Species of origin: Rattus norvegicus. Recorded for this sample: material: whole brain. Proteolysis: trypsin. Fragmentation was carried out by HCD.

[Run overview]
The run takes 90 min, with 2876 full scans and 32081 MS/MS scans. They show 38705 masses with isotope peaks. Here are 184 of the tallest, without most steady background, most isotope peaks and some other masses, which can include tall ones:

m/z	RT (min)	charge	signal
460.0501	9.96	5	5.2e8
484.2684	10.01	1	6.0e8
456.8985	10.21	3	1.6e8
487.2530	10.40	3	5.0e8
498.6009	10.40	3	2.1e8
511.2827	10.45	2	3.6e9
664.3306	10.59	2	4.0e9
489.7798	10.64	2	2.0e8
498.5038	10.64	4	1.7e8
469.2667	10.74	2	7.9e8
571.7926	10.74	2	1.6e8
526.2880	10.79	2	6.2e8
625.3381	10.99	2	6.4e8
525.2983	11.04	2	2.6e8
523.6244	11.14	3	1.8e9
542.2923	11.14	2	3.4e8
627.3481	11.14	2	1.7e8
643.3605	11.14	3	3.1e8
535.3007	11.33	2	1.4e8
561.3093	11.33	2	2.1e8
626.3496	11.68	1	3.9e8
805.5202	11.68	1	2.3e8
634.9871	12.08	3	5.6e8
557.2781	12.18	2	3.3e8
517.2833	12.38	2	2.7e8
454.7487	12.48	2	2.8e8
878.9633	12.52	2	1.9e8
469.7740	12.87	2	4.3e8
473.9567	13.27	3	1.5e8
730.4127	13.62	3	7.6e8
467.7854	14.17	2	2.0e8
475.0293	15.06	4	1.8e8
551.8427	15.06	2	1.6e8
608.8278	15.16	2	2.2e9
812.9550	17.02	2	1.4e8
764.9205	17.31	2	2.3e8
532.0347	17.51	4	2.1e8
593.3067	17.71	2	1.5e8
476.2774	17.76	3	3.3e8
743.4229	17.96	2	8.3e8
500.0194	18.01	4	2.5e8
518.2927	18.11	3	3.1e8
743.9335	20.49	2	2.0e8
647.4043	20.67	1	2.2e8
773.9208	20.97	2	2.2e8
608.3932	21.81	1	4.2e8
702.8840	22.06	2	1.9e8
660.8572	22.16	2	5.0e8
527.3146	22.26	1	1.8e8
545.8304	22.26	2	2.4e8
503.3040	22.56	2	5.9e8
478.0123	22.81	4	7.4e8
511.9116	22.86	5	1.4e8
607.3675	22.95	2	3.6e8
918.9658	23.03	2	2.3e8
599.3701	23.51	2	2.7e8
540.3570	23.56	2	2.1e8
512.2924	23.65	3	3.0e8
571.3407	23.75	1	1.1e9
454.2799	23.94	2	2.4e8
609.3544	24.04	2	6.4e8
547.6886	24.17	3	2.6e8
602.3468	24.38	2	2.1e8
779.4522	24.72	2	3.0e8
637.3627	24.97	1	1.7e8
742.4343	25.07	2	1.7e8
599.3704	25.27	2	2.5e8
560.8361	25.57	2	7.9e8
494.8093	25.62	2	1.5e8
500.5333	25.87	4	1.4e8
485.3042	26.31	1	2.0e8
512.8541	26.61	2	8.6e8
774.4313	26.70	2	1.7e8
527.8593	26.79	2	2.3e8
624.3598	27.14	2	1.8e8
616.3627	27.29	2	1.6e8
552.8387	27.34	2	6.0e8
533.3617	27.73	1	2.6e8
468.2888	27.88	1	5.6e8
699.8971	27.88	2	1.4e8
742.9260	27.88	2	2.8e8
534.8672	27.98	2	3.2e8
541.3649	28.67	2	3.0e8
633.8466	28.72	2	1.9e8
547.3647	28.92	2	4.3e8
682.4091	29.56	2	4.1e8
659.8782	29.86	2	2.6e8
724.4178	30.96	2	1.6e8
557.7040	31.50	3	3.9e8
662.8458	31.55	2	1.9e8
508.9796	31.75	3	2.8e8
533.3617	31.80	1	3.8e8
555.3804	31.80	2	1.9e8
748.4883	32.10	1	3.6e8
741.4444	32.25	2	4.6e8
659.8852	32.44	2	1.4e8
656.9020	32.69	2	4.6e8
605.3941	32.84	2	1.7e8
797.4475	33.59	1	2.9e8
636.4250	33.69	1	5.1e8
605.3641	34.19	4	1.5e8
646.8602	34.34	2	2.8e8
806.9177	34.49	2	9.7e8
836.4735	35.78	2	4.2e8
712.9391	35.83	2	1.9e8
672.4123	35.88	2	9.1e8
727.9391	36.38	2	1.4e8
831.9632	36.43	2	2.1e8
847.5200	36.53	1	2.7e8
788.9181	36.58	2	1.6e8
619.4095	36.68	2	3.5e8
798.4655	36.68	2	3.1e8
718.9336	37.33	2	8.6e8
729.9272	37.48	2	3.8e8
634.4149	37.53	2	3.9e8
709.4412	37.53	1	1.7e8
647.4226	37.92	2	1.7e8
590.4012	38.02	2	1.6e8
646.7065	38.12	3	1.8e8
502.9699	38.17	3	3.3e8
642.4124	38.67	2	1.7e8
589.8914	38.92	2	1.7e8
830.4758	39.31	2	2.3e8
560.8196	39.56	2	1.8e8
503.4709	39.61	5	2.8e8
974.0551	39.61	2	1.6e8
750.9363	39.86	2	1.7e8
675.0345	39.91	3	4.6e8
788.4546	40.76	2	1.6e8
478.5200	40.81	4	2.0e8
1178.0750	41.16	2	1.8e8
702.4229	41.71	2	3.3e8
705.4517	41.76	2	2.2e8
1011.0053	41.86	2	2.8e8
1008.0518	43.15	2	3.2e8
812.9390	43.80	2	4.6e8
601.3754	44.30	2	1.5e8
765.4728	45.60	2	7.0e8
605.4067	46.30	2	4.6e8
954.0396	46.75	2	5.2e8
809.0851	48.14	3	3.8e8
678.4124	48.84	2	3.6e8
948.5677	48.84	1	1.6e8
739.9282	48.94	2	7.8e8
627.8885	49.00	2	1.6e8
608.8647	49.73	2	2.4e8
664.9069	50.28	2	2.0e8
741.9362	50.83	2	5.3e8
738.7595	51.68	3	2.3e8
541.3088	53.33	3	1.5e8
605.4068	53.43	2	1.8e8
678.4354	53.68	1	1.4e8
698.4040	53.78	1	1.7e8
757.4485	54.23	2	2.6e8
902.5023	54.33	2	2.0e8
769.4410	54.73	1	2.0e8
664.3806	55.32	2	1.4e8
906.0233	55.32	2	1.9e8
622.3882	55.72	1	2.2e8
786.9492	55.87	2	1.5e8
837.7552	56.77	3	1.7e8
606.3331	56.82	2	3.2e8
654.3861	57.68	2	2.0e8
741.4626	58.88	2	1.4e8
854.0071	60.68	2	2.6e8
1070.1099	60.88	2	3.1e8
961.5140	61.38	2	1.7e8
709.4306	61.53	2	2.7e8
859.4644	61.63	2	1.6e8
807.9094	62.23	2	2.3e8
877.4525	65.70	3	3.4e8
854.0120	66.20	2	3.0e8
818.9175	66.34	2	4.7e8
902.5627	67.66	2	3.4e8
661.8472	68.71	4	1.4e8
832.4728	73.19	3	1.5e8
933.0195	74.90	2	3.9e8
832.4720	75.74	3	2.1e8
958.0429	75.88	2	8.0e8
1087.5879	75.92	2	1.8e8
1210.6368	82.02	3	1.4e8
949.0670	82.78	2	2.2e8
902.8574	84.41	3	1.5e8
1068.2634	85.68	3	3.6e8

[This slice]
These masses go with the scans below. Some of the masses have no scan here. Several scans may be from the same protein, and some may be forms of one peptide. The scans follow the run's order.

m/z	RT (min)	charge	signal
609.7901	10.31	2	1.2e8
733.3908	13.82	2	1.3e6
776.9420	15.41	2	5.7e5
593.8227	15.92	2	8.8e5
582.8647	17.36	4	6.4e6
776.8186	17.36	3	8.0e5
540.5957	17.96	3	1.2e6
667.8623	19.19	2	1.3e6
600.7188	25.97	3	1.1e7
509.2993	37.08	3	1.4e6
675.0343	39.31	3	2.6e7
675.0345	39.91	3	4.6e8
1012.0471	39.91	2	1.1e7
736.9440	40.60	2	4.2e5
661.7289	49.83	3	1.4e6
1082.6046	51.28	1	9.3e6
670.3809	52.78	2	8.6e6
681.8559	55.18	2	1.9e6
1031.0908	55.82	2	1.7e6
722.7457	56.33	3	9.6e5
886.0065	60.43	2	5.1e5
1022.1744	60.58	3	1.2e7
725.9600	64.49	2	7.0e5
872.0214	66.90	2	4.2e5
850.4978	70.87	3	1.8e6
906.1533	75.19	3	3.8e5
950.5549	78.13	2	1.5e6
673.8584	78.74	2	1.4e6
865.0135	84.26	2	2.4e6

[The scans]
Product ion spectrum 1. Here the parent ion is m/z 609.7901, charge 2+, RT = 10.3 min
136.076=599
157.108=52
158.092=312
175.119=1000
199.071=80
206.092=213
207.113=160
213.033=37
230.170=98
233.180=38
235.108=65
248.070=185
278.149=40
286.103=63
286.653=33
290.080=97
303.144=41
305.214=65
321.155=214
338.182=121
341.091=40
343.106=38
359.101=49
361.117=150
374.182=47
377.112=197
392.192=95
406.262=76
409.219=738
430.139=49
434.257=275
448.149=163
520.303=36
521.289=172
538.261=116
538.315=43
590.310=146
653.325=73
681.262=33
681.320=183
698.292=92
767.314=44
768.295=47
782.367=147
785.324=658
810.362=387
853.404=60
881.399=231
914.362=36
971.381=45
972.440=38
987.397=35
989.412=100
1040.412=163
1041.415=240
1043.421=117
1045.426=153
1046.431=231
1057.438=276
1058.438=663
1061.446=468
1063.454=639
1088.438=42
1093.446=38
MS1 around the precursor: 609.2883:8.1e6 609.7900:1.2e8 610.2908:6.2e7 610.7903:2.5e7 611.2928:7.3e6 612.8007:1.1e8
Assigned peaks: {"175.12": "y1", "409.22": "y3", "785.32": "y6", "136.08": "Y immonium", "810.36": "b4", "158.09": "y1-NH3", "434.26": "b1", "881.40": "b5", "321.16": "y2-NH3", "377.11": "internal-SC(cam)E", "248.07": "internal-SC(cam)", "681.32": "b3", "521.29": "b2", "448.15": "internal-SC(cam)EA", "207.11": "internal-AY-CO", "361.12": "internal-C(cam)EA", "782.37": "a4", "338.18": "y2", "538.26": "y4", "290.08": "internal-C(cam)E", "392.19": "y3-NH3", "698.29": "y5", "406.26": "a1", "653.33": "a3", "235.11": "internal-AY", "305.21": "intact tag", "853.40": "a5", "157.11": "y1-H2O", "359.10": "internal-SC(cam)E-H2O", "768.30": "y6-NH3", "767.31": "y6-H2O", "343.11": "internal-C(cam)EA-H2O", "681.26": "y5-NH3"}
Proposed peptide: (tmtpro)-ESC(cam)EAYR (99%)
Protein: Contactin-associated protein 1 (Cntnap1, P97846)

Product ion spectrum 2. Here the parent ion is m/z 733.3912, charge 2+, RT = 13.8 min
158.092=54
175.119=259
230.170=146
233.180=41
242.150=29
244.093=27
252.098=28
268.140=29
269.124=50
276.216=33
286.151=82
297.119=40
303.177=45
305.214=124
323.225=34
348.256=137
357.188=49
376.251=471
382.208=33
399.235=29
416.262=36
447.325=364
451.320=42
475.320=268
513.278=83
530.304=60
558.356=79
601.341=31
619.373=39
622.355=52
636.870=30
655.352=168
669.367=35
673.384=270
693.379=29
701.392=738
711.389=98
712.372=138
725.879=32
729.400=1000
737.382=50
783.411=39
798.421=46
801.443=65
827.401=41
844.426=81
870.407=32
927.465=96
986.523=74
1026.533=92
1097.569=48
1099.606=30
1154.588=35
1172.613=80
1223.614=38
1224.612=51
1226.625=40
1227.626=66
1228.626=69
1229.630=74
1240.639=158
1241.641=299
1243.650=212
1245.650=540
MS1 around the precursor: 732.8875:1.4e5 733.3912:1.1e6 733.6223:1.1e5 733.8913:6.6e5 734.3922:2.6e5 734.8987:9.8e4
Assigned peaks: {"729.40": "y6", "701.39": "parent-CH4SO^2", "376.25": "b1", "447.33": "a2", "673.38": "b4-CH4SO", "475.32": "b2", "175.12": "y1", "712.37": "y6-NH3", "348.26": "a1", "305.21": "intact tag", "927.47": "y8-CH4SO", "1026.53": "y9-CH4SO", "513.28": "y4-NH3", "286.15": "y2-NH3", "844.43": "y7", "558.36": "b3-CH4SO", "986.52": "b7-CH4SO", "801.44": "b5-CH4SO", "530.30": "y4", "158.09": "y1-NH3", "622.36": "b3", "737.38": "b4", "303.18": "y2", "827.40": "y7-NH3", "416.26": "y3", "601.34": "y5", "1099.61": "b8-CH4SO", "399.24": "y3-NH3", "242.15": "internal-LQ", "244.09": "internal-DQ"}
Proposed peptide: (tmtpro)-AVM(ox)DQANLQR (99%)
Protein: Heat shock 70 kDa protein 4L (Hspa4l, F7F2F3)

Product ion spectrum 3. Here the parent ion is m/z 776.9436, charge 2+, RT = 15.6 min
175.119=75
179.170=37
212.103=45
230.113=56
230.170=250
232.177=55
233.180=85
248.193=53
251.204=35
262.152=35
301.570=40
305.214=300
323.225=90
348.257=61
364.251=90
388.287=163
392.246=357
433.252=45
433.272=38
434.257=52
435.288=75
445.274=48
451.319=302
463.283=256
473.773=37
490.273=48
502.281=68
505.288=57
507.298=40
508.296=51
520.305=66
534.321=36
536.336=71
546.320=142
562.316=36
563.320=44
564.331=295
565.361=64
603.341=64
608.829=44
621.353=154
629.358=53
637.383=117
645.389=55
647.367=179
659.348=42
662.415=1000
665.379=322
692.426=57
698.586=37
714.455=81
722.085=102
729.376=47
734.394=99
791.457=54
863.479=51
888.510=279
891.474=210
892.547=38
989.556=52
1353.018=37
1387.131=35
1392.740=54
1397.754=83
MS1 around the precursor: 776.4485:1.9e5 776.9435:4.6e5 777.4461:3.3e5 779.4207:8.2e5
Assigned peaks: {"662.42": "y3", "392.25": "b1", "665.38": "b4", "451.32": "y1", "305.21": "intact tag", "564.33": "b3", "888.51": "y5", "463.28": "b2", "891.47": "b6", "647.37": "b4-H2O", "546.32": "b3-H2O", "637.38": "a4", "364.25": "a1", "435.29": "a2", "536.34": "a3", "565.36": "y2", "645.39": "y3-NH3", "791.46": "y4", "989.56": "y6", "863.48": "a6", "445.27": "b2-H2O", "212.10": "internal-PN"}
Proposed peptide: (tmtpro)-SATTPEPNK(tmtpro) (99%)
Protein: Gamma-aminobutyric acid receptor subunit alpha-2 (Gabra2, P23576)

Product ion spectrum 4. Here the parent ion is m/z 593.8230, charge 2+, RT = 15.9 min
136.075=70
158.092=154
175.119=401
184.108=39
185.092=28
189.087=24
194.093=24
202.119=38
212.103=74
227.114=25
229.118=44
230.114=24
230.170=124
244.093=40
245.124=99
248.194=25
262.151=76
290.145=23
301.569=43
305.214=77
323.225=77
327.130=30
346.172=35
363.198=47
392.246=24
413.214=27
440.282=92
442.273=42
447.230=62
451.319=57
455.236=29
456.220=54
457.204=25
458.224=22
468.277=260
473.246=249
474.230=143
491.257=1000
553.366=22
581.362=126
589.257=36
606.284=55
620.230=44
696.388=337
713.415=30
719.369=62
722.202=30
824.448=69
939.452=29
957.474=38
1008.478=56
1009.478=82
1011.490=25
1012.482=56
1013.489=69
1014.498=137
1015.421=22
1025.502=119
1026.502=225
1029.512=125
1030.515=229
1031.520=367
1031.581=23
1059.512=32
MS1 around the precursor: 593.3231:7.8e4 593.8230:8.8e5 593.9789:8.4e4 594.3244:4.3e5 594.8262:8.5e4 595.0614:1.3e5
Assigned peaks: {"491.26": "y4", "175.12": "y1", "696.39": "b3", "468.28": "b1", "473.25": "y4-H2O", "158.09": "y1-NH3", "474.23": "y4-NH3", "581.36": "b2", "245.12": "y2-NH3", "440.28": "a1", "305.21": "intact tag", "262.15": "y2", "212.10": "internal-QT-H2O", "136.08": "Y immonium", "824.45": "b4", "719.37": "y6", "606.28": "y5", "363.20": "y3", "229.12": "internal-LD", "244.09": "internal-DQ", "202.12": "internal-QT-CO", "589.26": "y5-NH3", "346.17": "y3-NH3", "230.11": "internal-QT", "189.09": "internal-TS", "553.37": "a2", "458.22": "internal-LDQT"}
Proposed peptide: (tmtpro)-YLDQTSR (99%)
Protein: Squalene synthase (Fdft1, Q02769)

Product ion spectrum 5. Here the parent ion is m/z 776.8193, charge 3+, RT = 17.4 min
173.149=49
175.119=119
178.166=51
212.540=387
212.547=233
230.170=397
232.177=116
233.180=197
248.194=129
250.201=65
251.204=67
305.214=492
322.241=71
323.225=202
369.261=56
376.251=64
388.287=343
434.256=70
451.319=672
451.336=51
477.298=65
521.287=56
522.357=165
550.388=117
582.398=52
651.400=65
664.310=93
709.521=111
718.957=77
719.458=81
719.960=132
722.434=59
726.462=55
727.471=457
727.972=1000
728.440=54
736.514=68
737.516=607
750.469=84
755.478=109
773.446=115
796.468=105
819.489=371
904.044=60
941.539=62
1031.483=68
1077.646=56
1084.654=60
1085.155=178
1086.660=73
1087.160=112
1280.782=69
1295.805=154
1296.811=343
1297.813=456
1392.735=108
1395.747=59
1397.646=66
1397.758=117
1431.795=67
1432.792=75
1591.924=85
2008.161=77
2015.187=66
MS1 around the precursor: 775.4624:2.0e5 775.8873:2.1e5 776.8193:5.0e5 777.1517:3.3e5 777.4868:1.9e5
Assigned peaks: {"451.32": "y1", "737.52": "b1", "305.21": "intact tag", "819.49": "y5", "522.36": "y2", "773.45": "internal-PENK(tmtpro)", "709.52": "a1", "755.48": "b5^2", "796.47": "y9^2", "1591.92": "y9", "651.40": "y3", "941.54": "internal-PENK(tmtpro)PA", "904.04": "b8^2", "722.43": "y4", "369.26": "b1^2", "1077.65": "b4"}
Proposed peptide: (tmtpro)-K(tmtpro)PENK(tmtpro)PAEAK(tmtpro) (99%)
Protein: Gamma-aminobutyric acid receptor subunit alpha-2 (Gabra2, P23576)

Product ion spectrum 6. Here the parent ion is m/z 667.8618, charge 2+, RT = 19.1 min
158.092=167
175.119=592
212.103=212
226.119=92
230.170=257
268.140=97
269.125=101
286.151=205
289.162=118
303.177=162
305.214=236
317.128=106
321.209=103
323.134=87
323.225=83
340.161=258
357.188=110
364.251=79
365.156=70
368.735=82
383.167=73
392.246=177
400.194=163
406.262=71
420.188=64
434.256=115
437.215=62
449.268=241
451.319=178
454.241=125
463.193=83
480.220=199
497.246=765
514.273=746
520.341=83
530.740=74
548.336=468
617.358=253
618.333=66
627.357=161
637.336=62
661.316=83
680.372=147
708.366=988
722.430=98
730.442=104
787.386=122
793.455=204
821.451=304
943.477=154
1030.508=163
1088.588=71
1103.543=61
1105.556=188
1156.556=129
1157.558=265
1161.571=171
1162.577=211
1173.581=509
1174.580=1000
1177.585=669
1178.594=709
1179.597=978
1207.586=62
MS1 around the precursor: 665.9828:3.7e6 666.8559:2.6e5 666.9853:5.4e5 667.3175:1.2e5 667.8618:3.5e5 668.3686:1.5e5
Assigned peaks: {"708.37": "b4", "497.25": "y4-NH3", "514.27": "y4", "175.12": "y1", "548.34": "b3", "821.45": "b5", "340.16": "internal-PNQ", "449.27": "b2", "305.21": "intact tag", "286.15": "y2-NH3", "793.46": "a5", "392.25": "b1", "158.09": "y1-NH3", "400.19": "y3-NH3", "303.18": "y2", "627.36": "y5", "943.48": "y8", "680.37": "a4", "787.39": "y6", "317.13": "internal-GVC(cam)", "520.34": "a3", "364.25": "a1"}
Proposed peptide: (tmtpro)-SGVC(cam)IPNQR (99%)
Protein: Complement factor I (Cfi, Q9WUW3)

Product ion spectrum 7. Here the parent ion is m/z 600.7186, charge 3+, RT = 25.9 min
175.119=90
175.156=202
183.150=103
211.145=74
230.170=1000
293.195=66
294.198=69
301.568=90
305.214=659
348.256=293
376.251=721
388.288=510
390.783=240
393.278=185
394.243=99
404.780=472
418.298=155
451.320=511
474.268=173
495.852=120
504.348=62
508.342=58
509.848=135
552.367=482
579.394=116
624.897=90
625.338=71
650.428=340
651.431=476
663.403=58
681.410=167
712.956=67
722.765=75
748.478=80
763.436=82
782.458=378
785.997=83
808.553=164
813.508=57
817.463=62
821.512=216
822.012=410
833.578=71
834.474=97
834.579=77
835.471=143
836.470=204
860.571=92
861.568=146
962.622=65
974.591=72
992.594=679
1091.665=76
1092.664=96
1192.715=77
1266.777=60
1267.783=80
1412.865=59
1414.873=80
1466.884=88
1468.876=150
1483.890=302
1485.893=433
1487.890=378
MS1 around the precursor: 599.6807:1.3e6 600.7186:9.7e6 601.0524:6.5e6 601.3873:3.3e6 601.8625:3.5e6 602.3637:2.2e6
Assigned peaks: {"376.25": "b1", "992.59": "y6", "305.21": "intact tag", "451.32": "y1", "552.37": "y2", "404.78": "b2^2", "782.46": "y4", "348.26": "a1", "681.41": "y3", "808.55": "b2", "509.85": "b4^2", "624.90": "b6^2", "974.59": "y6-H2O", "712.96": "y7^2", "663.40": "y3-H2O"}
Proposed peptide: (tmtpro)-AK(tmtpro)PITETK(tmtpro) (99%)
Protein: Microtubule-associated protein (Map4, A0A8I5ZRQ1)

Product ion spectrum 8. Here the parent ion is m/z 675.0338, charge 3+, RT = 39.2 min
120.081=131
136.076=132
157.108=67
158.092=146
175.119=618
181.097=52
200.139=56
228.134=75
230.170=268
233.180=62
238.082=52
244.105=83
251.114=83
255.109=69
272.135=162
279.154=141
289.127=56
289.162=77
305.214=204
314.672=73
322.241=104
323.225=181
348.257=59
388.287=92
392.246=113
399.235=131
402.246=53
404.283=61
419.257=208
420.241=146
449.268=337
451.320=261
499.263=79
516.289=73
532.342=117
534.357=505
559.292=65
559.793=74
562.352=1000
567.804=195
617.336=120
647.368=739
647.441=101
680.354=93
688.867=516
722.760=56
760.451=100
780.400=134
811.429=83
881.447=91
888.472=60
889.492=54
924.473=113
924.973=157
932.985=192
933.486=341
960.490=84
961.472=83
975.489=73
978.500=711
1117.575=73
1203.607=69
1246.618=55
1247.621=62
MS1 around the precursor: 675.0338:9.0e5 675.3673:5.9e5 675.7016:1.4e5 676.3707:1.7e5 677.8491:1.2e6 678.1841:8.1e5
Assigned peaks: {"647.37": "b3", "978.50": "y8", "175.12": "y1", "688.87": "y11^2", "419.26": "b1", "305.21": "intact tag", "567.80": "y9^2", "272.14": "y2-NH3", "158.09": "y1-NH3", "780.40": "y6", "136.08": "Y immonium", "399.24": "internal-IER", "617.34": "y5", "532.34": "b2", "760.45": "b4", "680.35": "y11-NH3^2", "881.45": "y7", "960.49": "y8-H2O", "961.47": "y8-NH3", "811.43": "b11^2", "499.26": "y4-NH3", "289.16": "y2", "228.13": "internal-NL", "559.79": "y9-NH3^2 isotope", "516.29": "y4", "1117.58": "y9-NH3", "157.11": "y1-H2O", "559.29": "y9-NH3^2", "1247.62": "y10-NH3 isotope", "200.14": "internal-NL-CO", "1246.62": "y10-NH3", "889.49": "b5", "402.25": "y3"}
Proposed peptide: (tmtpro)-NLDIERPTYTNLNR (99%)
Protein: Tubulin alpha-1A chain (Tuba1a, P68370) (or a close relative)

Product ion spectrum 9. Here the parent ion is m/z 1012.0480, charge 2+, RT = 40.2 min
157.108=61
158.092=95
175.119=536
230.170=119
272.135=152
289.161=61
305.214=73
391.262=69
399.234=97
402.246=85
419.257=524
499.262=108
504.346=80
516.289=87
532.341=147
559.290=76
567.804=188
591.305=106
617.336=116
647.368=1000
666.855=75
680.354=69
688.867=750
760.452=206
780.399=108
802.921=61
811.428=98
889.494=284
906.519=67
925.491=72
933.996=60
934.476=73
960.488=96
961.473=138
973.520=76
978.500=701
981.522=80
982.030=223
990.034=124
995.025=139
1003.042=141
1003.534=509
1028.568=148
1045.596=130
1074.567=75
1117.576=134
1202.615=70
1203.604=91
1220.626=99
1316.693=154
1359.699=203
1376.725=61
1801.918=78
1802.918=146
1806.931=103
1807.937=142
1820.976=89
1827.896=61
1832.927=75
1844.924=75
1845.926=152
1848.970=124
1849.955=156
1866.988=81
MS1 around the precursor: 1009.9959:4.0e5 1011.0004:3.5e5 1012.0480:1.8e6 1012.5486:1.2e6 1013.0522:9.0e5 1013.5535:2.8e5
The same neutral mass as scan 8, at another charge. The peaks in common include that scan's y2, y3, y4, y5, y6, y8, y9^2 and y11^2.
Assigned peaks: {"647.37": "b3", "688.87": "y11^2", "978.50": "y8", "175.12": "y1", "419.26": "b1", "1003.53": "parent-NH3^2", "889.49": "b5", "760.45": "b4", "1359.70": "y11-NH3", "567.80": "y9^2", "272.14": "y2-NH3", "1028.57": "b6-NH3", "532.34": "b2", "1003.04": "parent-H2O^2", "961.47": "y8-NH3", "1117.58": "y9-NH3", "1045.60": "b6", "1848.97": "b13", "617.34": "y5", "499.26": "y4-NH3", "780.40": "y6", "811.43": "b11^2", "399.23": "internal-IER", "960.49": "y8-H2O", "158.09": "y1-NH3", "1820.98": "a13", "516.29": "y4", "402.25": "y3", "504.35": "a2", "559.29": "y9-NH3^2", "305.21": "intact tag", "680.35": "y11-NH3^2", "391.26": "a1", "289.16": "y2", "802.92": "y13^2", "157.11": "y1-H2O", "1376.73": "y11"}
Proposed peptide: (tmtpro)-NLDIERPTYTNLNR (99%)
Protein: Tubulin alpha-1A chain (Tuba1a, P68370) (or a close relative)

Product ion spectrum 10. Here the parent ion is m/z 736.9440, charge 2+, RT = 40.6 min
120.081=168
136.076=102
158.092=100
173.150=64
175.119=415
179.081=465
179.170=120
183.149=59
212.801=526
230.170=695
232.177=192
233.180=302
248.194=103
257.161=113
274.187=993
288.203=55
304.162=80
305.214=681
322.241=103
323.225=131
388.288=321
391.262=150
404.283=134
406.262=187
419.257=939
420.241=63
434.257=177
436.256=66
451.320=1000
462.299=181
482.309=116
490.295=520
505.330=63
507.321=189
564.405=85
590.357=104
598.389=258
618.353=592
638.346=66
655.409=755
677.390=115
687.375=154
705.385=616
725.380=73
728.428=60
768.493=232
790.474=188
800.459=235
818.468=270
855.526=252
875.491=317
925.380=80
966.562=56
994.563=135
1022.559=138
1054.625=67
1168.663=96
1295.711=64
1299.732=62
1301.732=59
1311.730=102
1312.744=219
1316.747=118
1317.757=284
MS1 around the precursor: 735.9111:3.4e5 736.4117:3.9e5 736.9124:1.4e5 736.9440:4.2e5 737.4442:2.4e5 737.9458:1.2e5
Assigned peaks: {"451.32": "y1", "419.26": "b1", "655.41": "y3", "305.21": "intact tag", "705.39": "b4", "618.35": "b3", "490.30": "b2", "875.49": "b6", "818.47": "b5", "598.39": "y2", "855.53": "y5", "800.46": "b5-H2O", "768.49": "y4", "790.47": "a5", "462.30": "a2", "120.08": "F immonium", "687.38": "b4-H2O", "391.26": "a1", "1022.56": "b7", "994.56": "a7", "677.39": "a4", "590.36": "a3", "1054.63": "y7", "728.43": "parent-NH3^2", "966.56": "y6-NH3"}
Proposed peptide: (tmtpro)-NAQSLGFK(tmtpro) (90%)
Protein: Diaphanous-related formin 2 (Diaph2, A0A8I5ZUN2)

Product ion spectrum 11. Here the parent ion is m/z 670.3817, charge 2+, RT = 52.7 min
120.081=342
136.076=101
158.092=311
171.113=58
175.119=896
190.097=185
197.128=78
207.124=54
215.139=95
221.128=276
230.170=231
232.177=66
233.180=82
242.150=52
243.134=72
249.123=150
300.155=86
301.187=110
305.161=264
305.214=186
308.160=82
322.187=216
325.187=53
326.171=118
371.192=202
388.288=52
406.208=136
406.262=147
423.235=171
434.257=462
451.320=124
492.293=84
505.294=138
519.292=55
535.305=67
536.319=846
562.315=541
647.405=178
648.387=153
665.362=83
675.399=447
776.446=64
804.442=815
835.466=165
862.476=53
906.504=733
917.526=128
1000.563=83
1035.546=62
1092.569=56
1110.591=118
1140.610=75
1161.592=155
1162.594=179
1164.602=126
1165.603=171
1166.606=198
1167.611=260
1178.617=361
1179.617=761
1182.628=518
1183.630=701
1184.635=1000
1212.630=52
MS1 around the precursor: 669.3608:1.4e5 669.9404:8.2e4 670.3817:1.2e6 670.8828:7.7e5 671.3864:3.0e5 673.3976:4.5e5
Assigned peaks: {"175.12": "y1", "536.32": "y4", "804.44": "b5", "906.50": "y8", "562.32": "b3", "434.26": "b1", "675.40": "b4", "120.08": "F immonium", "158.09": "y1-NH3", "221.13": "internal-TF-CO", "305.16": "y2-NH3", "322.19": "y2", "371.19": "internal-AGIE", "305.21": "intact tag", "647.41": "a4", "423.24": "y3", "835.47": "y7", "249.12": "internal-TF", "406.26": "a1", "505.29": "b2", "406.21": "y3-NH3", "917.53": "b6", "215.14": "internal-IT", "300.16": "internal-GIE", "1000.56": "b7-H2O", "665.36": "y5", "197.13": "internal-IT-H2O", "243.13": "internal-IE", "776.45": "a5", "171.11": "internal-GI", "519.29": "y4-NH3", "242.15": "internal-AGI"}
Proposed peptide: (tmtpro)-EAGIEITFR (99%)
Protein: Gamma-aminobutyric acid type B receptor subunit 1 (Gabbr1, Q9Z0U4)

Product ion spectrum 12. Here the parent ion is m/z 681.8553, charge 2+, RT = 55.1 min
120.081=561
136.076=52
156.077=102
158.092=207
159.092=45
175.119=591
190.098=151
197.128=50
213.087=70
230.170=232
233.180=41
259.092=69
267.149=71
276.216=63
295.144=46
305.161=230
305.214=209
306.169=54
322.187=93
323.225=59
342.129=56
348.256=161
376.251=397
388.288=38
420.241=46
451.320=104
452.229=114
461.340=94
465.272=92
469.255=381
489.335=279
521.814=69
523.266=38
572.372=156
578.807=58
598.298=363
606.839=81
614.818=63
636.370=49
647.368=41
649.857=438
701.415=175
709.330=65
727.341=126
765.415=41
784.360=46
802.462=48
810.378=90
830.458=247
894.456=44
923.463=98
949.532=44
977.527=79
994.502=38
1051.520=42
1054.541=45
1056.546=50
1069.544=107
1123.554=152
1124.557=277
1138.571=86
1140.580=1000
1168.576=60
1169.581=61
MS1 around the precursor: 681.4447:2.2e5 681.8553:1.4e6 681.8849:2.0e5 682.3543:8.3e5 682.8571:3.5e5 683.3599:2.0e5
Assigned peaks: {"175.12": "y1", "120.08": "F immonium", "649.86": "parent-CH4SO^2", "376.25": "b1", "469.26": "y3", "598.30": "y4", "489.34": "b2", "830.46": "b5-CH4SO", "305.16": "y2-NH3", "305.21": "intact tag", "158.09": "y1-NH3", "701.42": "b4-CH4SO", "348.26": "a1", "572.37": "b3-CH4SO", "727.34": "y5", "452.23": "y3-NH3", "923.46": "y7-CH4SO", "461.34": "a2", "322.19": "y2", "810.38": "y6-CH4SO", "977.53": "b6-CH4SO", "267.15": "internal-FF-CO", "259.09": "internal-EE", "709.33": "y5-H2O", "636.37": "b3", "295.14": "internal-FF", "894.46": "b5", "765.42": "b4"}
Proposed peptide: (tmtpro)-ALM(ox)EEFFR (99%)
Protein: Dual specificity calcium/calmodulin-dependent 3',5'-cyclic nucleotide phosphodiesterase 1B (Pde1b, Q01066)

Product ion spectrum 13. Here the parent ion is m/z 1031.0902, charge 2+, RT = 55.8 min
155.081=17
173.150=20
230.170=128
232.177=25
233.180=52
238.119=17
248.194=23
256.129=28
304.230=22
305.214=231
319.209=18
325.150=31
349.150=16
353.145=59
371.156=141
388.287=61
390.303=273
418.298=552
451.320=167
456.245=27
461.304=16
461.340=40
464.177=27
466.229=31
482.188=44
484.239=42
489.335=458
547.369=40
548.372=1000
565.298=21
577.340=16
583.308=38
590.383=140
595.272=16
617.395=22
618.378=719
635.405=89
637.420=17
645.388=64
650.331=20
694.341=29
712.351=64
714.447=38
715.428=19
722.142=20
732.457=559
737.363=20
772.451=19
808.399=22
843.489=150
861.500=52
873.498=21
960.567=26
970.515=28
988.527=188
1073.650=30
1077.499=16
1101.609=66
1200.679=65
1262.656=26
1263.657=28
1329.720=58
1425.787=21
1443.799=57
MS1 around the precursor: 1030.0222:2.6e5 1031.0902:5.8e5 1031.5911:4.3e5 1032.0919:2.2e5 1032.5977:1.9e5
Assigned peaks: {"548.37": "y2", "618.38": "b3", "732.46": "y4", "418.30": "b1", "489.34": "b2", "390.30": "a1", "305.21": "intact tag", "988.53": "b7", "451.32": "y1", "843.49": "y5-H2O", "371.16": "internal-PGTD", "590.38": "a3", "635.41": "y3", "1101.61": "b8", "1200.68": "b9", "1329.72": "b10", "1443.80": "y11", "861.50": "y5", "484.24": "internal-PGTDL", "461.34": "a2", "583.31": "internal-PGTDLV", "714.45": "y4-H2O", "1073.65": "y7", "256.13": "internal-PGT", "970.52": "b7-H2O", "960.57": "y6", "617.40": "y3-H2O", "1425.79": "y11-H2O", "873.50": "b6", "715.43": "b4", "772.45": "b5", "155.08": "internal-PG", "238.12": "internal-PGT-H2O"}
Proposed peptide: (tmtpro)-LAEPGTDLVEPSPK(tmtpro) (99%)
Protein: PDZ domain-containing protein 8 (Pdzd8, D3ZXY2)
Looks chimeric with: (tmtpro)-ESESAPGDFSLSVK(tmtpro), 2+, precursor 1031.05. Ions: y3 637.42, b3 650.33, b4 737.36, b5 808.40, b8 1077.50

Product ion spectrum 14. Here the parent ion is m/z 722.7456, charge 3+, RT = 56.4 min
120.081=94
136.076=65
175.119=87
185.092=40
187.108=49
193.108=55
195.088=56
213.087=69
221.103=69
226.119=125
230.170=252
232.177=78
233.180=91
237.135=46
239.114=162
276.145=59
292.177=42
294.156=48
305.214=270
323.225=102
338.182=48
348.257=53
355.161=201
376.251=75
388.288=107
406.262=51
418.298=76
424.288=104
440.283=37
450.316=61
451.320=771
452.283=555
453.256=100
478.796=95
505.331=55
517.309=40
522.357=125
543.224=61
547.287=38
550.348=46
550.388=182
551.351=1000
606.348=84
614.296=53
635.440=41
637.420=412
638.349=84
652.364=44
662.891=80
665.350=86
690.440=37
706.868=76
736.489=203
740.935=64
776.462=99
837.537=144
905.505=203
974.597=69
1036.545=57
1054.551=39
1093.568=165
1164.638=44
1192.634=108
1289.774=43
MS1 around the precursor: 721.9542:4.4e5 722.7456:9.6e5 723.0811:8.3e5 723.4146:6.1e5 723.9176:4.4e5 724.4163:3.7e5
Assigned peaks: {"551.35": "b2", "451.32": "y1", "452.28": "b1", "637.42": "y3", "305.21": "intact tag", "905.51": "b5", "736.49": "y4", "355.16": "internal-PQE", "550.39": "y2", "1093.57": "b7", "239.11": "internal-HT", "837.54": "y5", "226.12": "internal-PQ", "1192.63": "b8", "424.29": "a1", "776.46": "b4", "478.80": "y6-H2O^2", "120.08": "F immonium", "665.35": "b9^2", "706.87": "b10-H2O^2", "221.10": "internal-HT-H2O", "974.60": "y6", "543.22": "internal-PQEMG", "1036.55": "b6", "187.11": "internal-VS", "338.18": "internal-VHT", "294.16": "internal-GVH", "237.14": "internal-VH", "1164.64": "a8"}
Proposed peptide: (tmtpro)-FVPQEMGVHTVSVK(tmtpro) (99%)
Protein: Filamin B (Flnb, A0A0G2JXT8)

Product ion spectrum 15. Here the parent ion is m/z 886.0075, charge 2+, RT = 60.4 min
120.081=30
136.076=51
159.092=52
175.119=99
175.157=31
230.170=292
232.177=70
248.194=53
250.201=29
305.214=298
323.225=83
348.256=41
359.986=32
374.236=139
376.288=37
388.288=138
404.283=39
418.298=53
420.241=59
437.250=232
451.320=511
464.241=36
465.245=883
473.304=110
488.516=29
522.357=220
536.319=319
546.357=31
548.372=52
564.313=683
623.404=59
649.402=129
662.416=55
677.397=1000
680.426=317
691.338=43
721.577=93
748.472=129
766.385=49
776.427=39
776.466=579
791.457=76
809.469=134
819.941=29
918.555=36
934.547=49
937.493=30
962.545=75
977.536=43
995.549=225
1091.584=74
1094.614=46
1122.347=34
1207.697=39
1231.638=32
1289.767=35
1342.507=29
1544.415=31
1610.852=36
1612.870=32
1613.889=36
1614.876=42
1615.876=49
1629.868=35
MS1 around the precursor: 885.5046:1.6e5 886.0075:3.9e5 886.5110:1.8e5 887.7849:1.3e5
Assigned peaks: {"677.40": "b3", "465.25": "b1", "564.31": "b2", "776.47": "b4", "451.32": "y1", "536.32": "a2", "680.43": "y4", "305.21": "intact tag", "437.25": "a1", "995.55": "y6", "522.36": "y2", "809.47": "y5", "649.40": "a3", "748.47": "a4", "791.46": "y5-H2O", "962.55": "b5", "1091.58": "b6", "623.40": "y3", "662.42": "y4-H2O", "159.09": "W immonium", "934.55": "a5", "1094.61": "y7", "977.54": "y6-H2O", "1207.70": "y8", "1231.64": "b8-H2O"}
Proposed peptide: (tmtpro)-C(cam)VLVWEGTAK(tmtpro) (99%)
Protein: U4/U6 small nuclear ribonucleoprotein Prp3 (Prpf3, A0A8I6GK69)

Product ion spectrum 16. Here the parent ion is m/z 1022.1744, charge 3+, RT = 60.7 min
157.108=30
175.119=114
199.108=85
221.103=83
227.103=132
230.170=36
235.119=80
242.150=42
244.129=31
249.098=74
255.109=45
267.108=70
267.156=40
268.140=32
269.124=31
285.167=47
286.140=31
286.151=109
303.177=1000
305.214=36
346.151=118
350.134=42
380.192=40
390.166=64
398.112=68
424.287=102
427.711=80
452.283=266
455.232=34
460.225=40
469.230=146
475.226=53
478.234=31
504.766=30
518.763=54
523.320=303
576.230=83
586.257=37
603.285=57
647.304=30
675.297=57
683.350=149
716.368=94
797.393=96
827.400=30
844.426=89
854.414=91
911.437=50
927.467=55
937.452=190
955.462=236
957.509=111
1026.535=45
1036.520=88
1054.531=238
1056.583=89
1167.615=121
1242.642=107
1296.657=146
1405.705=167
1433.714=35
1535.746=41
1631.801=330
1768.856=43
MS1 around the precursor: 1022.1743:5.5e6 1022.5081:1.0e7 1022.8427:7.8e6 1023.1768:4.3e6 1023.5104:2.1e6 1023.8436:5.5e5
Assigned peaks: {"303.18": "y2", "1631.80": "y14", "523.32": "b2", "452.28": "b1", "1054.53": "b7", "955.46": "b6", "937.45": "b6-H2O", "1405.71": "y12", "683.35": "b3", "1296.66": "b9", "227.10": "internal-PE", "1167.62": "b8", "175.12": "y1", "957.51": "y8", "286.15": "y2-NH3", "1242.64": "y11", "424.29": "a1", "797.39": "b4", "716.37": "y6", "854.41": "b5", "844.43": "y7", "1056.58": "y9", "1036.52": "b7-H2O", "199.11": "internal-PE-CO", "576.23": "internal-PEYGE", "235.12": "internal-HP", "249.10": "internal-EH-H2O", "267.11": "internal-EH", "390.17": "internal-PEY", "675.30": "internal-PEYGEV", "603.29": "y5", "927.47": "a6", "475.23": "y4", "285.17": "y2-H2O", "1026.54": "a7", "1768.86": "y15", "350.13": "internal-EYG", "242.15": "internal-IQ", "380.19": "internal-IEH", "586.26": "y5-NH3", "305.21": "intact tag", "1433.71": "b10", "286.14": "internal-GEV", "157.11": "y1-H2O", "827.40": "y7-NH3"}
Proposed peptide: (tmtpro)-FAC(cam)NGTVIEHPEYGEVIQLQGDQR (99%)
Protein: Eukaryotic translation initiation factor 1 (Eif1, A0ABK0KVZ2)

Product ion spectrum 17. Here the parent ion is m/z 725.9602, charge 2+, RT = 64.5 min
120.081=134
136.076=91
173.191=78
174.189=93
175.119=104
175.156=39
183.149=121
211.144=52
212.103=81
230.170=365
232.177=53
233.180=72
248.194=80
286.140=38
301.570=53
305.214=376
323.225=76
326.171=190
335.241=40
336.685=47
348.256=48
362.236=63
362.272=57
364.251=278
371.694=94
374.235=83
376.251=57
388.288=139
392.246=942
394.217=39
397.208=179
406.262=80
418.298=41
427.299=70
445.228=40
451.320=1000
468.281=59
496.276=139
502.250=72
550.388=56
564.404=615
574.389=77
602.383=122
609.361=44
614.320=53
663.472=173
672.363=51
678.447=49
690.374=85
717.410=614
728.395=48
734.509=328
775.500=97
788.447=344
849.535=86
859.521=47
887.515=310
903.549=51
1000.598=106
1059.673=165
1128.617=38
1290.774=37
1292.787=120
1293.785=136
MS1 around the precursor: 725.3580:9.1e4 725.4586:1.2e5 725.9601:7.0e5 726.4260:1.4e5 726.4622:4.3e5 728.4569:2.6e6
Assigned peaks: {"451.32": "y1", "392.25": "b1", "564.40": "y2", "717.41": "b4", "305.21": "intact tag", "788.45": "b5", "734.51": "y4", "887.52": "b6", "364.25": "a1", "326.17": "internal-PLD", "397.21": "internal-PLDA", "663.47": "y3", "1059.67": "y7", "496.28": "internal-PLDAV", "602.38": "b3", "183.15": "internal-PL-CO", "1000.60": "b7", "849.54": "y5", "574.39": "a3", "211.14": "internal-PL", "859.52": "a6", "609.36": "internal-PLDAVL", "286.14": "internal-DAV"}
Proposed peptide: (tmtpro)-SPLDAVLK(tmtpro) (99%)
Protein: Voltage-dependent N-type calcium channel subunit alpha-1B (Cacna1b, Q02294)

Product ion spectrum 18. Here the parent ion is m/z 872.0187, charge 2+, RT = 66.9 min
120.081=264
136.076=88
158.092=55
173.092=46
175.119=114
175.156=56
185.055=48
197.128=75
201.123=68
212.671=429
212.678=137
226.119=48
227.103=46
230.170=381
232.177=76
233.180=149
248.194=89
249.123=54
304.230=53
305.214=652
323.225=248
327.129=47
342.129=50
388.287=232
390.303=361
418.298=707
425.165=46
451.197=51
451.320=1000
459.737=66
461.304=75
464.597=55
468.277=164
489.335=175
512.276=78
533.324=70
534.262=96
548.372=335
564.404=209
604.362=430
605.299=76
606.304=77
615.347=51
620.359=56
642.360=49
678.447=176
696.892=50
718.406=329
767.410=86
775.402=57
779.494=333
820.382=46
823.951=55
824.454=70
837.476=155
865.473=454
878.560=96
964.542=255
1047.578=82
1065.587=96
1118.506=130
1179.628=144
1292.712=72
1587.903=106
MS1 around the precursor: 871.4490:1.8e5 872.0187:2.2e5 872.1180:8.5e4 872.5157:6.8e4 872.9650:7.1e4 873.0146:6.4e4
Assigned peaks: {"451.32": "y1", "418.30": "b1", "305.21": "intact tag", "865.47": "b5", "604.36": "b3", "390.30": "a1", "779.49": "y4", "718.41": "b4", "120.08": "F immonium", "964.54": "b6", "564.40": "y2", "678.45": "y3", "489.34": "b2", "837.48": "a5", "1179.63": "b8", "878.56": "y5", "1065.59": "b7", "1047.58": "b7-H2O", "1292.71": "b9", "201.12": "internal-VT"}
Proposed peptide: (tmtpro)-LADNFVTNIK(tmtpro) (99%)
Protein: Leucine-rich repeat and fibronectin type-III domain-containing protein 5 (Lrfn5, D4A1J9)

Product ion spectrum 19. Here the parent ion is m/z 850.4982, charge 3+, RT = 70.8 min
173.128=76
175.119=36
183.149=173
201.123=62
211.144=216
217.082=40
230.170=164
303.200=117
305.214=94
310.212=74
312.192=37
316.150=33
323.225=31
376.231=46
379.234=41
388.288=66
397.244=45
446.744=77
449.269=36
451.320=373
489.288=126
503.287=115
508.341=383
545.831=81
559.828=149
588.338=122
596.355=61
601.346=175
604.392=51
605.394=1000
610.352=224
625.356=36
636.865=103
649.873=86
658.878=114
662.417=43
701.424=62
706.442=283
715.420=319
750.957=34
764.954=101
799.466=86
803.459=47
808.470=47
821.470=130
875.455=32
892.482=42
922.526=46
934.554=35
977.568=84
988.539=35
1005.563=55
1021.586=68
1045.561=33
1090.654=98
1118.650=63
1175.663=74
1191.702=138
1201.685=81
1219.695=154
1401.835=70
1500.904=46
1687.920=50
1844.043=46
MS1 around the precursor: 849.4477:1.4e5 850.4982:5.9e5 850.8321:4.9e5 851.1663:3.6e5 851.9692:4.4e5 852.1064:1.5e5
Assigned peaks: {"605.39": "y3", "508.34": "y2", "451.32": "y1", "715.42": "b10^2", "706.44": "y4", "610.35": "b8^2", "211.14": "internal-PL", "601.35": "b8-H2O^2", "183.15": "internal-PL-CO", "1219.70": "b8", "559.83": "b7^2", "1191.70": "a8", "821.47": "y5", "303.20": "y3^2", "503.29": "b6^2", "658.88": "b9^2", "764.95": "b11^2", "1090.65": "a7", "305.21": "intact tag", "649.87": "b9-H2O^2", "799.47": "b12-H2O^2", "977.57": "a6", "1201.69": "b8-H2O", "446.74": "b5^2", "173.13": "internal-SI-CO", "310.21": "internal-PLV", "1021.59": "y7", "1118.65": "b7", "201.12": "internal-SI", "1005.56": "b6", "808.47": "b12^2", "803.46": "y5-H2O", "922.53": "b14^2", "1844.04": "b14", "397.24": "internal-PLVS", "892.48": "b5", "217.08": "internal-ES", "312.19": "internal-LTP", "625.36": "internal-PLVSLD", "988.54": "b6-NH3", "934.55": "y6", "316.15": "internal-SLD", "875.46": "b5-NH3"}
Proposed peptide: (tmtpro)-RESQSILTPLVSLDTPGK(tmtpro) (99%)
Protein: Glyoxalase domain-containing protein 4 (Glod4, Q5I0D1)

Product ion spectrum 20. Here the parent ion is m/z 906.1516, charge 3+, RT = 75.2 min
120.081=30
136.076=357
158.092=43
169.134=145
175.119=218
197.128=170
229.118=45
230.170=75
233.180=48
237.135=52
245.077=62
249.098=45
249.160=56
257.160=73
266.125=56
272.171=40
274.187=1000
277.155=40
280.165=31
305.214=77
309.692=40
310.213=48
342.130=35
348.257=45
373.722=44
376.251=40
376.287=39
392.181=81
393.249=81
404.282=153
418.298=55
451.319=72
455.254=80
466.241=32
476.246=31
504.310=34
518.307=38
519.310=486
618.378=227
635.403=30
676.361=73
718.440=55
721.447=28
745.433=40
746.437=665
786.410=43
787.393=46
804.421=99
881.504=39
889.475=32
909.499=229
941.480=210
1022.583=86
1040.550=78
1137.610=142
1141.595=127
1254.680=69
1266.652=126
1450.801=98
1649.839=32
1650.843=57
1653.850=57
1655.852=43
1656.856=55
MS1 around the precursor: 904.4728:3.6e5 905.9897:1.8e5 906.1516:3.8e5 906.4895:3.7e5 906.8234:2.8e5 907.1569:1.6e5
Assigned peaks: {"274.19": "y2", "746.44": "b4", "519.31": "b2", "136.08": "Y immonium", "909.50": "b5", "618.38": "b3", "175.12": "y1", "941.48": "y8", "197.13": "internal-PV", "404.28": "b1", "169.13": "internal-PV-CO", "1137.61": "b7", "1141.60": "y10", "1266.65": "b8", "804.42": "y7", "1450.80": "y13", "1022.58": "b6", "392.18": "internal-YLD", "1040.55": "y9", "305.21": "intact tag", "257.16": "y2-NH3", "676.36": "y6", "1254.68": "y11", "245.08": "internal-DE", "249.16": "internal-YL-CO", "266.13": "internal-HQ", "718.44": "a4", "237.14": "internal-VH", "310.21": "internal-PVL", "787.39": "y7-NH3", "229.12": "internal-LD", "786.41": "y7-H2O", "158.09": "y1-NH3", "277.16": "internal-YL", "376.29": "a1", "881.50": "a5", "342.13": "internal-DEP", "466.24": "internal-TVHQ", "476.25": "y4"}
Proposed peptide: (tmtpro)-VDVQYLDEPVLTVHQTVSDVR (99%)
Protein: MAM domain-containing glycosylphosphatidylinositol anchor protein 1 (Mdga1, P85171)

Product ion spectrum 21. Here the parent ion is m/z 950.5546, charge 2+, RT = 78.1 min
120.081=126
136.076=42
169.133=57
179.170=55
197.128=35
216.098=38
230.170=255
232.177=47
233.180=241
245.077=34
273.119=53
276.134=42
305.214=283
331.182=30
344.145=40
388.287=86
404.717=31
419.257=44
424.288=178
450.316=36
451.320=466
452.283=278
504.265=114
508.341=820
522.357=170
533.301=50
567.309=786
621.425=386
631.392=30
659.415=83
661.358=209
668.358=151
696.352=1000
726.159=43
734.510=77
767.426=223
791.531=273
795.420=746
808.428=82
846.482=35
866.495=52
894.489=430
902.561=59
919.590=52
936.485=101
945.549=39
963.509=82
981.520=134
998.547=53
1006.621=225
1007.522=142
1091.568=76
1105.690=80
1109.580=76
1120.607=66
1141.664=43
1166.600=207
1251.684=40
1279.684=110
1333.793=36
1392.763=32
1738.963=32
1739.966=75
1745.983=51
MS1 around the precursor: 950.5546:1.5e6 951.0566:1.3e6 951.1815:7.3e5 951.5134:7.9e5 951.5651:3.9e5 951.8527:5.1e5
Assigned peaks: {"696.35": "b3", "508.34": "y2", "567.31": "b2", "795.42": "b4", "451.32": "y1", "894.49": "b5", "621.43": "y3", "305.21": "intact tag", "452.28": "b1", "791.53": "y5", "1006.62": "y7", "767.43": "a4", "1166.60": "b8", "424.29": "a1", "668.36": "a3", "981.52": "b6", "120.08": "F immonium", "1279.68": "b9", "963.51": "b6-H2O", "1105.69": "y8", "734.51": "y4", "1109.58": "b7", "1091.57": "b7-H2O", "902.56": "y6-NH3", "273.12": "internal-SQG", "919.59": "y6", "866.50": "a5", "1251.68": "a9", "344.15": "internal-DEV", "216.10": "internal-SQ", "1333.79": "y10", "245.08": "internal-DE", "1392.76": "b10"}
Proposed peptide: (tmtpro)-FDEVVSQGLLGK(tmtpro) (99%)
Protein: Delphilin (Grid2ip, A0A8I6A1R4)

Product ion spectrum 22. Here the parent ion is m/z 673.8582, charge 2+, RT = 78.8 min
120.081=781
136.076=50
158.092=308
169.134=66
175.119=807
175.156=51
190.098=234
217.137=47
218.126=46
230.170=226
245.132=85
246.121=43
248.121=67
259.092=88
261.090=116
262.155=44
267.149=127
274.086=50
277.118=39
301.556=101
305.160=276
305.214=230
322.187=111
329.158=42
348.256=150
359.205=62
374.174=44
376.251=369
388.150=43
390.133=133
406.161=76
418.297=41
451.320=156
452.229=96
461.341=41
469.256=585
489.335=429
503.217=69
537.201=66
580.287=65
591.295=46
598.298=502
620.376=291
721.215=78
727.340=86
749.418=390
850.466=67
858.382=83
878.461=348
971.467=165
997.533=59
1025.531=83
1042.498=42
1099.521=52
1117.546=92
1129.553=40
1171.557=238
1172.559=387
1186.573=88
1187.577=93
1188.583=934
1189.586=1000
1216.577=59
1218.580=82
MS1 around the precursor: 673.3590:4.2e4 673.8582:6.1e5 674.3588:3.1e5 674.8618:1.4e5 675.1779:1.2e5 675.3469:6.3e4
Against scan 12, this peptide measures about 15.99 Da lighter. Shared peaks include scan 12's b1, b2, y1, y2, y3, y4 and y5. Moved by the same mass: scan 12's b3 to 620.38, b4 to 749.42, b5 to 878.46.
Assigned peaks: {"175.12": "y1", "120.08": "F immonium", "469.26": "y3", "598.30": "y4", "489.34": "b2", "749.42": "b4", "376.25": "b1", "878.46": "b5", "158.09": "y1-NH3", "620.38": "b3", "305.16": "y2-NH3", "305.21": "intact tag", "971.47": "y7", "348.26": "a1", "390.13": "internal-MEE", "261.09": "internal-ME", "322.19": "y2", "452.23": "y3-NH3", "259.09": "internal-EE", "727.34": "y5", "245.13": "internal-LM", "1025.53": "b6", "858.38": "y6", "406.16": "internal-EEF", "503.22": "internal-LMEE", "850.47": "a5", "537.20": "internal-MEEF", "580.29": "y4-H2O", "997.53": "a6", "217.14": "internal-LM-CO", "374.17": "internal-LME", "388.15": "internal-EEF-H2O", "461.34": "a2", "277.12": "internal-EF"}
Proposed peptide: (tmtpro)-ALMEEFFR (99%)
Protein: Dual specificity calcium/calmodulin-dependent 3',5'-cyclic nucleotide phosphodiesterase 1B (Pde1b, Q01066)

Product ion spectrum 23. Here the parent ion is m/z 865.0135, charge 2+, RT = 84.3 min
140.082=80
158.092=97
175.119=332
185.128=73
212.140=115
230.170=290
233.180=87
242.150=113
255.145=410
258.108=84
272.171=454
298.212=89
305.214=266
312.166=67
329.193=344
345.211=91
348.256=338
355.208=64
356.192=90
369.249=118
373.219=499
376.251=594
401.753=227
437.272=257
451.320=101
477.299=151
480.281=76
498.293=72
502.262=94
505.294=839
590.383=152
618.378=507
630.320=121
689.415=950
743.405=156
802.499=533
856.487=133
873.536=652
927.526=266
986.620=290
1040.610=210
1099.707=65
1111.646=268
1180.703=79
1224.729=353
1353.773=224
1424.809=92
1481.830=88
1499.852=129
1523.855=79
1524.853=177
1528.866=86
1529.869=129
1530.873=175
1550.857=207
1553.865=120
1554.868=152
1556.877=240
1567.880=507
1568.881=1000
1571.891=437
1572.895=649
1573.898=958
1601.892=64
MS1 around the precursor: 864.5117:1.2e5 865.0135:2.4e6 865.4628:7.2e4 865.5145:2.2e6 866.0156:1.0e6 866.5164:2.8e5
Assigned peaks: {"689.42": "b4", "505.29": "b2", "873.54": "b6", "376.25": "b1", "802.50": "b5", "618.38": "b3", "373.22": "y3", "272.17": "y2", "255.15": "y2-NH3", "1224.73": "y11", "348.26": "a1", "175.12": "y1", "986.62": "b7", "1111.65": "y10", "305.21": "intact tag", "927.53": "y8", "1353.77": "y12", "1040.61": "y9", "743.41": "y6", "590.38": "a3", "477.30": "a2", "856.49": "y7", "630.32": "y5", "369.25": "internal-LALA", "242.15": "internal-LQ", "158.09": "y1-NH3", "502.26": "y4", "356.19": "y3-NH3", "298.21": "internal-LAL", "258.11": "internal-QE", "185.13": "internal-LA", "1099.71": "b8", "355.21": "y3-H2O"}
Proposed peptide: (tmtpro)-AELALALLQETPR (99%)
Protein: RBR-type E3 ubiquitin transferase (Rnf31, E9PU29)

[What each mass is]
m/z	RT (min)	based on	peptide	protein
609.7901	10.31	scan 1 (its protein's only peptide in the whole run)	(tmtpro)-ESC(cam)EAYR	Cntnap1 (rests on one peptide)
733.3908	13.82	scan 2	(tmtpro)-AVM(ox)DQANLQR	Hspa4l
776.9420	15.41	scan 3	(tmtpro)-SATTPEPNK(tmtpro)	Gabra2
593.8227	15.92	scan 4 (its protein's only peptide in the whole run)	(tmtpro)-YLDQTSR	Fdft1 (rests on one peptide)
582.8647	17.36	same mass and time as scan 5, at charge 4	(tmtpro)-K(tmtpro)PENK(tmtpro)PAEAK(tmtpro)	Gabra2
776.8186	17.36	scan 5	(tmtpro)-K(tmtpro)PENK(tmtpro)PAEAK(tmtpro)	Gabra2
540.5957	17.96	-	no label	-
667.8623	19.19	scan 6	(tmtpro)-SGVC(cam)IPNQR	Cfi
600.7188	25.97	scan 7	(tmtpro)-AK(tmtpro)PITETK(tmtpro)	Map4
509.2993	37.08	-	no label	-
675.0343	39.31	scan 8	(tmtpro)-NLDIERPTYTNLNR	Tuba1a (or a close relative)
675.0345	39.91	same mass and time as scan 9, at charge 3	(tmtpro)-NLDIERPTYTNLNR	Tuba1a (or a close relative)
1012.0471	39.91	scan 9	(tmtpro)-NLDIERPTYTNLNR	Tuba1a (or a close relative)
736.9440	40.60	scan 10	(tmtpro)-NAQSLGFK(tmtpro)	Diaph2
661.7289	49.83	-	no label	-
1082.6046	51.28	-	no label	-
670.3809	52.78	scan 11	(tmtpro)-EAGIEITFR	Gabbr1
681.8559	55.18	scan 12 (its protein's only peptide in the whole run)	(tmtpro)-ALM(ox)EEFFR	Pde1b (rests on one peptide)
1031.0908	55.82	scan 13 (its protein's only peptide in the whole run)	(tmtpro)-LAEPGTDLVEPSPK(tmtpro)	Pdzd8 (rests on one peptide)
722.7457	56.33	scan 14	(tmtpro)-FVPQEMGVHTVSVK(tmtpro)	Flnb
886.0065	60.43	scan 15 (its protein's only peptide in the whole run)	(tmtpro)-C(cam)VLVWEGTAK(tmtpro)	Prpf3 (rests on one peptide)
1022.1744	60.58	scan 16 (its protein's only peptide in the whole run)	(tmtpro)-FAC(cam)NGTVIEHPEYGEVIQLQGDQR	Eif1 (rests on one peptide)
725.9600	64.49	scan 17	(tmtpro)-SPLDAVLK(tmtpro)	Cacna1b
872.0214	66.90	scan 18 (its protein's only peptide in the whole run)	(tmtpro)-LADNFVTNIK(tmtpro)	Lrfn5 (rests on one peptide)
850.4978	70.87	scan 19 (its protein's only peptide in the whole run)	(tmtpro)-RESQSILTPLVSLDTPGK(tmtpro)	Glod4 (rests on one peptide)
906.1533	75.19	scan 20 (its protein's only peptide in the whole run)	(tmtpro)-VDVQYLDEPVLTVHQTVSDVR	Mdga1 (rests on one peptide)
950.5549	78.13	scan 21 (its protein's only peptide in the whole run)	(tmtpro)-FDEVVSQGLLGK(tmtpro)	Grid2ip (rests on one peptide)
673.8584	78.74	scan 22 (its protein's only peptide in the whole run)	(tmtpro)-ALMEEFFR	Pde1b (rests on one peptide)
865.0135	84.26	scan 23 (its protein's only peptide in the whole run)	(tmtpro)-AELALALLQETPR	Rnf31 (rests on one peptide)

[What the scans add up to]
- Scans 3 and 5: 2 peptides of Gamma-aminobutyric acid receptor subunit alpha-2 (Gabra2, P23576). These scans cover residues 390-408 of its 451 residues.